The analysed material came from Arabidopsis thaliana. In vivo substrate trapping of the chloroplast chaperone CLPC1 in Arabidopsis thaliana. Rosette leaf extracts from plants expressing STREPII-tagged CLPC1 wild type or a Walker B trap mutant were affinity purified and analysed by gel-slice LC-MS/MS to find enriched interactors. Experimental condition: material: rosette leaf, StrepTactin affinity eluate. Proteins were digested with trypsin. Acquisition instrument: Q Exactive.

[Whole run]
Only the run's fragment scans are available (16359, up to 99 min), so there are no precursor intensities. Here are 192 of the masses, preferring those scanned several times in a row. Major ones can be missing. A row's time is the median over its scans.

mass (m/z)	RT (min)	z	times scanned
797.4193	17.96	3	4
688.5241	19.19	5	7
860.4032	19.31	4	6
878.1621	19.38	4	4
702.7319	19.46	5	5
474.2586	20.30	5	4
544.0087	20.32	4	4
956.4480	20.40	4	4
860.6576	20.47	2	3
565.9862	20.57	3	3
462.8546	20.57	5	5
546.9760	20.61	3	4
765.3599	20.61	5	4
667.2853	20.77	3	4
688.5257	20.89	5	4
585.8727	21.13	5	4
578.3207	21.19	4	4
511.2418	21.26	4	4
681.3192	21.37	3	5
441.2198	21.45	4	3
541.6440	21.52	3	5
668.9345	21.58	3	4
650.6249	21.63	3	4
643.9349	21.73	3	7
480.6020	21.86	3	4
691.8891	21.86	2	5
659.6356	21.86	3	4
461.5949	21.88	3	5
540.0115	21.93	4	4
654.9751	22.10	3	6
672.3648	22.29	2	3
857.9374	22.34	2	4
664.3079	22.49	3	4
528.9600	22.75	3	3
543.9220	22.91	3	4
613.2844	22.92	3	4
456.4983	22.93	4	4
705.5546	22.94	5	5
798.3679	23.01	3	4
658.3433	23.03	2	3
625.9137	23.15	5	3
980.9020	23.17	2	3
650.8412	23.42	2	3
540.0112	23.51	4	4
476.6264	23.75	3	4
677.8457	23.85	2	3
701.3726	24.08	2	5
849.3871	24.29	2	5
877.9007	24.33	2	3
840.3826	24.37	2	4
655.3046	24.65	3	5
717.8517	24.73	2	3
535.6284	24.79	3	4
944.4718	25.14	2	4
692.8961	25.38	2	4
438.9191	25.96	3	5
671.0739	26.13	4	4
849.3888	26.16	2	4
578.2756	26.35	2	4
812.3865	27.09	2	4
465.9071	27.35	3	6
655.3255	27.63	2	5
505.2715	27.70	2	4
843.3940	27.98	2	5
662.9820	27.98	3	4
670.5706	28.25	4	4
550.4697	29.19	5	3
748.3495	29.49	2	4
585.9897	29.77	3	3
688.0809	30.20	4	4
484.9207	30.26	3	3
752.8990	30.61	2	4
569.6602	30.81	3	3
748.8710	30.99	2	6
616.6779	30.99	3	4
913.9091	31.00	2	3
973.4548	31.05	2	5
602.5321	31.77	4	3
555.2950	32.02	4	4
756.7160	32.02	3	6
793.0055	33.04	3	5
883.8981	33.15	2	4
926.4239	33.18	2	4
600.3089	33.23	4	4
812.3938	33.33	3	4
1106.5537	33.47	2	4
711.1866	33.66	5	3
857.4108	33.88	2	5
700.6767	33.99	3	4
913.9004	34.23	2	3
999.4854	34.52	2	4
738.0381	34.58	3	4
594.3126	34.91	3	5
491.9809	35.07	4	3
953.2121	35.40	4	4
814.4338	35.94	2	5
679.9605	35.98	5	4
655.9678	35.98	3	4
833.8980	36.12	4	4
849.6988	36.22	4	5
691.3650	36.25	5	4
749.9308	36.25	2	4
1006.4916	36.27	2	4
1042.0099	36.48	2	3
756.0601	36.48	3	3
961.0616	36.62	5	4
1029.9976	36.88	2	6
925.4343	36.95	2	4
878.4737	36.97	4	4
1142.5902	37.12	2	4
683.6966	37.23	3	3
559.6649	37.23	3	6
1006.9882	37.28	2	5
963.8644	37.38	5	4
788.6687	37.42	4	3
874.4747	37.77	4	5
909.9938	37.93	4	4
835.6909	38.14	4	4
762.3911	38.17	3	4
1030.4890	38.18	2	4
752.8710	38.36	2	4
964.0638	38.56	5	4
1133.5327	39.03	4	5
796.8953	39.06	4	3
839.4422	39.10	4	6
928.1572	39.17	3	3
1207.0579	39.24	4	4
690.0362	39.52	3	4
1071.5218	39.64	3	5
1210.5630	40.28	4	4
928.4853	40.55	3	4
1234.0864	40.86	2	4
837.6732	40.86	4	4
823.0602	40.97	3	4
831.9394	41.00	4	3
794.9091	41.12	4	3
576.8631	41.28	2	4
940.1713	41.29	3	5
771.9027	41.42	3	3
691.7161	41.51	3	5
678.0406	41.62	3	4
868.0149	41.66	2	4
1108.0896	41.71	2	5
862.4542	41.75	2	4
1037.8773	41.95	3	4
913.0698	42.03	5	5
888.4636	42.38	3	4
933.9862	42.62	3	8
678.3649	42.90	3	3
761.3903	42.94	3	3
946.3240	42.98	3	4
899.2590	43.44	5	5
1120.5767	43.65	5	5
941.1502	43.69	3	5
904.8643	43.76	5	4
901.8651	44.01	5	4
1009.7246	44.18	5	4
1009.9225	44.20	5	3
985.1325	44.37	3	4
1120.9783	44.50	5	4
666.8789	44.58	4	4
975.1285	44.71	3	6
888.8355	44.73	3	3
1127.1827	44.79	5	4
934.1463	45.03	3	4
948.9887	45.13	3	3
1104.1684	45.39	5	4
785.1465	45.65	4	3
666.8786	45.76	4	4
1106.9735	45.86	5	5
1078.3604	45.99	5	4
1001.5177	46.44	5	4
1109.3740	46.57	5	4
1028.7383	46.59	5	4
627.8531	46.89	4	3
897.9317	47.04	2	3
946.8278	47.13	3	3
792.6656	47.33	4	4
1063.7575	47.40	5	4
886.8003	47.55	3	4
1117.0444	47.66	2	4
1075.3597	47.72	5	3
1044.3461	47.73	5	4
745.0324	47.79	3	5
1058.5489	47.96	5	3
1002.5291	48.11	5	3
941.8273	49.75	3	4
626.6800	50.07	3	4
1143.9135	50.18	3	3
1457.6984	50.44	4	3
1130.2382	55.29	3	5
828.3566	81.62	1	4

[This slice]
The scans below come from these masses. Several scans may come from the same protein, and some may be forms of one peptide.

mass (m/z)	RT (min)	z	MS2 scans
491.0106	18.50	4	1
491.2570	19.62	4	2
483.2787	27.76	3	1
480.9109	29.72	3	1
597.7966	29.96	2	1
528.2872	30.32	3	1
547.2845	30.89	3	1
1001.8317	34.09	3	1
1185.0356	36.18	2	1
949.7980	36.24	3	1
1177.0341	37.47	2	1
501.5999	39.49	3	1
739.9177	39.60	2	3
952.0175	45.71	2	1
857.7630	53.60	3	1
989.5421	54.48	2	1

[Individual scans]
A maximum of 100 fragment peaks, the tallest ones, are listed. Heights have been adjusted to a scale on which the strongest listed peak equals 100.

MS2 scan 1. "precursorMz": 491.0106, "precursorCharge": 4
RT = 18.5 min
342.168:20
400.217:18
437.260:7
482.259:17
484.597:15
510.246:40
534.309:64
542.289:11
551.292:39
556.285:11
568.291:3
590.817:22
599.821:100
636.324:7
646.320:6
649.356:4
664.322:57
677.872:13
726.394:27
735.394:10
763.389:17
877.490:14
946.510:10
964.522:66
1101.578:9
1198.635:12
Annotation:
534.31	y4
877.49	y7 +NTK
964.52	y8 +S
1101.58	y9 +H
551.29	y9^2
1198.64	y10 +P
599.82	y10^2
400.22	y10^3
649.36	y11^2 +V
677.87	y12^2 +G
726.39	y13^2 +P
484.60	y13^3
510.25	b5
664.32	b7 +PG
763.39	b8 +V
946.51	y8-H2O
542.29	y9-H2O^2
590.82	y10-H2O^2
636.32	a7
735.39	a8
Potential peptides:
1. HFGPAPGVPHSNTKPYVR 90%

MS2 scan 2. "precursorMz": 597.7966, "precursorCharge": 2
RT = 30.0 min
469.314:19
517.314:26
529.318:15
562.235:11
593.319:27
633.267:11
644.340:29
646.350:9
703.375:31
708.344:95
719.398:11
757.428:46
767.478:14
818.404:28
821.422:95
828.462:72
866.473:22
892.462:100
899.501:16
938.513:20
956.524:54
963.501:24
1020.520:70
Annotation:
593.32	y4
708.34	y5 +D
821.42	y6 +I
892.46	y7 +A
963.50	y8 +A
1020.52	y9 +G
529.32	y4-CH4SO
644.34	y5-CH4SO
757.43	y6-CH4SO
828.46	y7-CH4SO
899.50	y8-CH4SO
956.52	y9-CH4SO
562.24	int IDM[+15.9949]W
Potential peptides:
1. SSGAAIDM[+15.9949]WIK 98%

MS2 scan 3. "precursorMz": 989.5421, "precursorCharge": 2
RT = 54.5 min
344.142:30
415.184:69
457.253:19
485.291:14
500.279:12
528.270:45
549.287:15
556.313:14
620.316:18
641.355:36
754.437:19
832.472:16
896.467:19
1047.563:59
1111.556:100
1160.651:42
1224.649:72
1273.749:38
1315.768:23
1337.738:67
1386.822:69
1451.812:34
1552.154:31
Annotation:
549.29	y4
620.32	y5 +A
896.47	y7 +YI
1111.56	y9 +SQ
1224.65	y10 +L
1337.74	y11 +L
344.14	b3 +DDI
415.18	b4 +A
528.27	b5 +I
641.36	b6 +I
754.44	b7 +L
832.47	y7-CH4SO
1047.56	y9-CH4SO
1160.65	y10-CH4SO
1386.82	y12-CH4SO
Potential peptides:
1. DDIAIILLSQYIANM[+15.9949]IR 99%

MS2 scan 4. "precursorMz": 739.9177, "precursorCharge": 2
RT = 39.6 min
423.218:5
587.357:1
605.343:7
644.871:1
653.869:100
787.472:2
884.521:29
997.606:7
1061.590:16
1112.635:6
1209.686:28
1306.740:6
Annotation:
587.36	y5
787.47	y7 +SL
884.52	y8 +P
997.61	y9 +L
1112.64	y10 +D
1209.69	y11 +P
605.34	y11^2
1306.74	y12 +P
653.87	y12^2
644.87	y12-H2O^2
Potential peptides:
1. TAPPDLPSLLLDAR 99%

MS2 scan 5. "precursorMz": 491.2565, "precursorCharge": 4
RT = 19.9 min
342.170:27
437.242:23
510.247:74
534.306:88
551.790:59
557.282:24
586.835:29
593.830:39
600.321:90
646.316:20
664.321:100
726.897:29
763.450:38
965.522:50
Compared with scan 1, this peptide measures about 0.98 Da heavier. The peaks in common include scan 1's b5, b7 and y4. Shifted by that mass, divided by the ion's charge: scan 1's y8 to 965.52, y9^2 to 551.79, y10^2 to 600.32, y13^2 to 726.90.
Annotation:
437.24	y3 +YVR
534.31	y4 +P
763.45	y6 +TK
965.52	y8 +SN[+0.9840]
551.79	y9^2 +H
600.32	y10^2 +P
726.90	y13^2 +PGV
510.25	b5
664.32	b7 +PG
646.32	b7-H2O
Potential peptides:
1. HFGPAPGVPHSN[+0.9840]TKPYVR 90%

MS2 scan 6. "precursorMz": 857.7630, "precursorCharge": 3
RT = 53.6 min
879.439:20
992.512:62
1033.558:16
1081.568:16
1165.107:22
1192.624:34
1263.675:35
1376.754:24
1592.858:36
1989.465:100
Annotation:
879.44	y8
992.51	y9 +L
1192.62	y11 +TV
1263.68	y12 +A
1376.75	y13 +L
Potential peptides:
1. DQMIDTYLNTLATVLGSMEEAKK 60%
2. none of these 40%

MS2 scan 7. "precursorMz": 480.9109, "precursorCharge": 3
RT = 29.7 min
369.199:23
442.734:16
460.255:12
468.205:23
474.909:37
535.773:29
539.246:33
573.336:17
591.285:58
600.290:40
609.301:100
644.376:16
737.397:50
Annotation:
609.30	y5
737.40	y6 +K
369.20	y6^2
442.73	y7^2 +F
535.77	y9^2 +DA
600.29	y10^2 +E
591.29	y5-H2O
468.21	b4-H2O
539.25	b5-H2O
474.91	parent-H2O^3
Potential peptides:
1. QIEDAFKEFSAR 90%

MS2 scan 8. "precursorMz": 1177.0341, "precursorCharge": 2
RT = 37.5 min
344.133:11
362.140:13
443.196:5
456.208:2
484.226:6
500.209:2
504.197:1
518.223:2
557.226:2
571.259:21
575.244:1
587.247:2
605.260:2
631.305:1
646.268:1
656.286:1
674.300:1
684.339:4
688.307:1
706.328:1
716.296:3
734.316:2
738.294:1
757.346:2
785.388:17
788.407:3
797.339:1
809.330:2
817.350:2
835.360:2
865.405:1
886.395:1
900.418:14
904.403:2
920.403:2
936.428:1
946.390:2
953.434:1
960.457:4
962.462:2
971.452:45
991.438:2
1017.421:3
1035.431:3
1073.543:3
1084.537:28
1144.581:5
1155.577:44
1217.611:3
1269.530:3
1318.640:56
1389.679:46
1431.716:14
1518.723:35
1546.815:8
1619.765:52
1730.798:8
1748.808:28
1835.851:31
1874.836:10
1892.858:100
Annotation:
484.23	y3 +YC[+71.0371]K
571.26	y4 +S
684.34	y5 +I
785.39	y6 +T
900.42	y7 +D
971.45	y8 +A
1084.54	y9 +I
1155.58	y10 +A
1318.64	y11 +Y
1389.68	y12 +A
1518.72	y13 +E
1619.77	y14 +T
1748.81	y15 +E
1835.85	y16 +S
1892.86	y17 +G
362.14	b3 +MET
518.22	b5 +VG
605.26	b6 +S
734.32	b7 +E
835.36	b8 +T
1035.43	b10 +EA
1269.53	b12 +YA
953.43	y8-H2O
1730.80	y15-H2O
1874.84	y17-H2O
344.13	b3-H2O
443.20	b4-H2O
587.25	b6-H2O
716.30	b7-H2O
817.35	b8-H2O
946.39	b9-H2O
1017.42	b10-H2O
Potential peptides:
1. METVGSETEAYAIADTISYC[+71.0371]K 75%
2. none of these 25%

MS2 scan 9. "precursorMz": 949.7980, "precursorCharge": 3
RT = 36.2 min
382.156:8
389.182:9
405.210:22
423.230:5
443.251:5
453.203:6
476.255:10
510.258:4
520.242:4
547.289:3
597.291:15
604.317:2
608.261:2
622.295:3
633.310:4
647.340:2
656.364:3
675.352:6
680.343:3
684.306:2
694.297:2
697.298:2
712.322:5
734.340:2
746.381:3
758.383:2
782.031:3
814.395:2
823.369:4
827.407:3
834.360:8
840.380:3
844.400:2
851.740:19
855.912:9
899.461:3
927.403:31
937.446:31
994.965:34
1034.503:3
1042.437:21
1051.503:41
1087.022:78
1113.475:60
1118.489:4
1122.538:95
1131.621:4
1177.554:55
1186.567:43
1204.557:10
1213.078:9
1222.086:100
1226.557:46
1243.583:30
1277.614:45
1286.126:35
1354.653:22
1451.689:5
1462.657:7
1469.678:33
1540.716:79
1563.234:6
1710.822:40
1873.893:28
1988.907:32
Annotation:
423.23	y3 +FEK
510.26	y4 +S
597.29	y5 +S
712.32	y6 +D
840.38	y7 +Q
927.40	y8 +S
1042.44	y9 +D
1113.48	y10 +A
1226.56	y11 +I
1354.65	y12 +K
1469.68	y13 +D
1540.72	y14 +A
827.41	y15^2 +I
1710.82	y16 +G
855.91	y16^2
1873.89	y17 +Y
937.45	y17^2
1988.91	y18 +D
994.97	y18^2
1051.50	y19^2 +I
1087.02	y20^2 +A
1122.54	y21^2 +A
1186.57	y22^2 +Q
1222.09	y23^2 +A
1286.13	y24^2 +Q
405.21	b3 +YLQ
476.26	b4 +A
604.32	b5 +Q
675.35	b6 +A
746.38	b7 +A
1213.08	b23^2
694.30	y6-H2O
1451.69	y13-H2O
1177.55	b11-NH3
1204.56	b23-NH3^2
1277.61	b24-H2O^2
Potential peptides:
1. YLQAQAAIDYGIADKIADSQDSSFEK 99%

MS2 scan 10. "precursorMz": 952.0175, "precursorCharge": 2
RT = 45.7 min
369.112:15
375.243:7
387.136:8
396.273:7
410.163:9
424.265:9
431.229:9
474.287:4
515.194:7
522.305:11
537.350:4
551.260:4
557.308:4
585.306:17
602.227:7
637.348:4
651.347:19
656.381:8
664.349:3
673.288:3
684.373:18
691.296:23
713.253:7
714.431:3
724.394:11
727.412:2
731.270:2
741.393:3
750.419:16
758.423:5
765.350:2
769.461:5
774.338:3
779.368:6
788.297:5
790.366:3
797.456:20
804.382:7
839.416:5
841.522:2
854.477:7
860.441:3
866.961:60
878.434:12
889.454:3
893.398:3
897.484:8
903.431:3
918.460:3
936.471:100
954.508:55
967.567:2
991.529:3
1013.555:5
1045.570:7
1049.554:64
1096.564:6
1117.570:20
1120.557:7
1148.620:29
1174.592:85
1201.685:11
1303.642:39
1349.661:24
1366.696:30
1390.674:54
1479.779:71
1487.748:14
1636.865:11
Annotation:
474.29	y4
637.35	y5 +Y
724.39	y6 +S
839.42	y7 +D
936.47	y8 +P
1049.55	y9 +L
1148.62	y10 +V
1366.70	y11 +W[+31.9898]
1479.78	y12 +L
866.96	y15^2 +PGV
537.35	b6
854.48	b8 +W[+31.9898]V
967.57	b9 +L
918.46	y8-H2O
1349.66	y11-NH3
431.23	int VLW[+31.9898]
585.31	int PGVLW[+31.9898]
684.37	int PGVLW[+31.9898]V
691.30	int PDSYID
Potential peptides:
1. GLPGVLW[+31.9898]VLPDSYIDVK 90%

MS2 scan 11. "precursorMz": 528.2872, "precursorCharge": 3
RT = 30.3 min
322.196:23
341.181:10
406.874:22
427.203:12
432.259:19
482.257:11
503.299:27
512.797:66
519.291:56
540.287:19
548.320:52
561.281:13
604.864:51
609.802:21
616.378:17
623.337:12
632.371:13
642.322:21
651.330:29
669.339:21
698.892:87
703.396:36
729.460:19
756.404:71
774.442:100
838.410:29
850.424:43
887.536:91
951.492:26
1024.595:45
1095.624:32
Annotation:
432.26	y3 +EKR
503.30	y4 +A
616.38	y5 +L
774.44	y7 +AS
887.54	y8 +L
1024.60	y9 +H
512.80	y9^2
1095.62	y10 +A
548.32	y10^2
604.86	y11^2 +I
698.89	y13^2 +GM
756.40	y14^2 +D
Potential peptides:
1. ADGMIAHLASLAEKR 99%

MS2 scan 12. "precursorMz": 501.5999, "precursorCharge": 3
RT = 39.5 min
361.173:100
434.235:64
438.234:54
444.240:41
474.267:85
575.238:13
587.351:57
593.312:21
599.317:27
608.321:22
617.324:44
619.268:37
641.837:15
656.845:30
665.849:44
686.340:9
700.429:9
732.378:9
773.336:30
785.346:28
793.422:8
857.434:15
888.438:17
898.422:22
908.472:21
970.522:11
Annotation:
474.27	y4
587.35	y5 +L
700.43	y6 +L
617.32	y11^2
665.85	y12^2 +P
444.24	y12^3
619.27	b6
608.32	y11-H2O^2
656.85	y12-H2O^2
785.35	b8-H2O
898.42	b9-H2O
Potential peptides:
1. TAPPDLPSLLLDAR + an aluminium ion in place of three protons (+23.958 Da) (site open) 40%
2. none of these 60%

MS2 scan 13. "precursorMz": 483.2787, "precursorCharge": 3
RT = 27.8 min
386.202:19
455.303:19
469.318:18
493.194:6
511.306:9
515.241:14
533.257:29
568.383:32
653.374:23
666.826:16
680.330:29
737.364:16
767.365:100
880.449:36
Annotation:
533.26	y4
680.33	y5 +F
767.37	y6 +S
880.45	y7 +I
469.32	b4
568.38	b5 +V
386.20	y3-H2O
455.30	int KNIV
493.19	int SFEE
Potential peptides:
1. IKNIVISFEEQK 90%

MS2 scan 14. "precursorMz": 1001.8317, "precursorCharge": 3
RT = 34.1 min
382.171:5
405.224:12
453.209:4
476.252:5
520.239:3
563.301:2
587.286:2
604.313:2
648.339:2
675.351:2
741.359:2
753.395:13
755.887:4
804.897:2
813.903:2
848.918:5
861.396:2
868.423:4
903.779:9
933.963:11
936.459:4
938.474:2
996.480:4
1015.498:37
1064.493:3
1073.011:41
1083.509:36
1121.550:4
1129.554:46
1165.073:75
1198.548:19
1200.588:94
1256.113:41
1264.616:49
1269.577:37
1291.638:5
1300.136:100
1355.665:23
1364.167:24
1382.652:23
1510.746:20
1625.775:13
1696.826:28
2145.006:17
Against scan 9, this peptide measures about 156.10 Da heavier. Shared peaks include that scan's b4, b5 and b6. Moved by the same mass: that scan's y5 to 753.40 (y6 here), y6 to 868.42 (y7 here), y7 to 996.48 (y8 here), y8 to 1083.51 (y9 here), y9 to 1198.55 (y10 here).
Annotation:
753.40	y6
868.42	y7 +D
996.48	y8 +Q
1083.51	y9 +S
1198.55	y10 +D
1269.58	y11 +A
1382.65	y12 +I
1510.75	y13 +K
755.89	y13^2
1625.78	y14 +D
1696.83	y15 +A
848.92	y15^2
933.96	y17^2 +GI
1015.50	y18^2 +Y
2145.01	y19 +D
1073.01	y19^2
1129.55	y20^2 +I
1165.07	y21^2 +A
1200.59	y22^2 +A
1264.62	y23^2 +Q
1300.14	y24^2 +A
1364.17	y25^2 +Q
476.25	b4
604.31	b5 +Q
675.35	b6 +A
648.34	y5-H2O
1064.49	y19-NH3^2
1256.11	y23-NH3^2
1291.64	y24-NH3^2
1355.67	y25-NH3^2
587.29	b5-NH3
Potential peptides:
1. YLQAQAAIDYGIADKIADSQDSSFEKR 99%

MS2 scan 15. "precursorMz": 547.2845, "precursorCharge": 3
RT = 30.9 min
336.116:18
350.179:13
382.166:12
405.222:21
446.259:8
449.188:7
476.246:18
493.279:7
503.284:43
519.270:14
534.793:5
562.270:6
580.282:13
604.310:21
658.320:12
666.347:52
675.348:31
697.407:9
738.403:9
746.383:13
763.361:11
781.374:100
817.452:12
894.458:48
Compared with scan 9, the neutral mass is about 1207.54 Da lighter. Shared peaks include scan 9's b4, b5, b6 and b7. Shifted by that mass: that scan's y16 to 503.28 (y5 here), y17 to 666.35 (y6 here), y18 to 781.37 (y7 here).
Annotation:
446.26	y4
503.28	y5 +G
666.35	y6 +Y
781.37	y7 +D
894.46	y8 +I
476.25	b4
604.31	b5 +Q
675.35	b6 +A
746.38	b7 +A
763.36	y7-H2O
658.32	b6-NH3
Potential peptides:
1. YLQAQAAIDYGIADK 99%

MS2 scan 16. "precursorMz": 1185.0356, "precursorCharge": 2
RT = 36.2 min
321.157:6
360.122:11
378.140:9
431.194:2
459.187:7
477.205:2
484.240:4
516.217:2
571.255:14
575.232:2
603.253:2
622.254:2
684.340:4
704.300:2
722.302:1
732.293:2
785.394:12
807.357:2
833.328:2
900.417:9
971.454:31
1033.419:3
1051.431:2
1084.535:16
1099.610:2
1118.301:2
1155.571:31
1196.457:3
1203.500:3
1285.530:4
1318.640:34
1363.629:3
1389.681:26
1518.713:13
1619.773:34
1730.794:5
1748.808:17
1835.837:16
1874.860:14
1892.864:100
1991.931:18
Annotation:
321.16	y2 +C[+71.0371]K
571.26	y4 +SY
684.34	y5 +I
785.39	y6 +T
900.42	y7 +D
971.45	y8 +A
1084.54	y9 +I
1155.57	y10 +A
1318.64	y11 +Y
1389.68	y12 +A
1518.71	y13 +E
1619.77	y14 +T
1748.81	y15 +E
1835.84	y16 +S
1892.86	y17 +G
1991.93	y18 +V
378.14	b3 +M[+15.9949]ET
477.21	b4 +V
1051.43	b10
1285.53	b12 +YA
1730.79	y15-H2O
1874.86	y17-H2O
360.12	b3-H2O
459.19	b4-H2O
516.22	b5-H2O
603.25	b6-H2O
732.29	b7-H2O
833.33	b8-H2O
1033.42	b10-H2O
Potential peptides:
1. M[+15.9949]ETVGSETEAYAIADTISYC[+71.0371]K 75%
2. none of these 25%

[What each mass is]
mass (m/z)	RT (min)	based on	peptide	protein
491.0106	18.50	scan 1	HFGPAPGVPHSNTKPYVR	RPL18C
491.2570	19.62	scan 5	HFGPAPGVPHSN[+0.9840]TKPYVR	RPL18C
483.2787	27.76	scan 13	IKNIVISFEEQK	rps15
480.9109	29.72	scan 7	QIEDAFKEFSAR	VHA-F
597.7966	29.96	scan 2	SSGAAIDM[+15.9949]WIK	CLPR1
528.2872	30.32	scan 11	ADGMIAHLASLAEKR	CHLM
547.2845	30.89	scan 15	YLQAQAAIDYGIADK	CLPR1
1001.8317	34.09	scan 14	YLQAQAAIDYGIADKIADSQDSSFEKR	CLPR1
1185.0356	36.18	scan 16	M[+15.9949]ETVGSETEAYAIADTISYC[+71.0371]K (uncertain)	CLPR1, if the peptide is right
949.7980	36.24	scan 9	YLQAQAAIDYGIADKIADSQDSSFEK	CLPR1
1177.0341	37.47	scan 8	METVGSETEAYAIADTISYC[+71.0371]K (uncertain)	CLPR1, if the peptide is right
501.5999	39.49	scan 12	TAPPDLPSLLLDAR, carrying an aluminium ion in place of three protons (+23.958 Da) at an undetermined site (only a guess)	CLPR1, if the peptide is right
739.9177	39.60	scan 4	TAPPDLPSLLLDAR	CLPR1
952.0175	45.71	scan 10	GLPGVLW[+31.9898]VLPDSYIDVK	MORF9
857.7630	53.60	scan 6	DQMIDTYLNTLATVLGSMEEAKK (uncertain)	MORF9, if the peptide is right
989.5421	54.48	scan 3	DDIAIILLSQYIANM[+15.9949]IR	VHA-F

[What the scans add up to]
- Scans 2, 4, 9, 14 and 15: 5 peptides of ATP-dependent Clp protease proteolytic subunit-related protein 1, chloroplastic (CLPR1, Q9XJ35). These scans cover residues 167-180, 291-301 and 336-362 of its 387 residues. Scans 8, 12 and 16 may belong here too.
- Scans 3 and 7: 2 peptides of V-type proton ATPase subunit F (VHA-F, Q9ZQX4). These scans cover residues 54-82 of its 128 residues.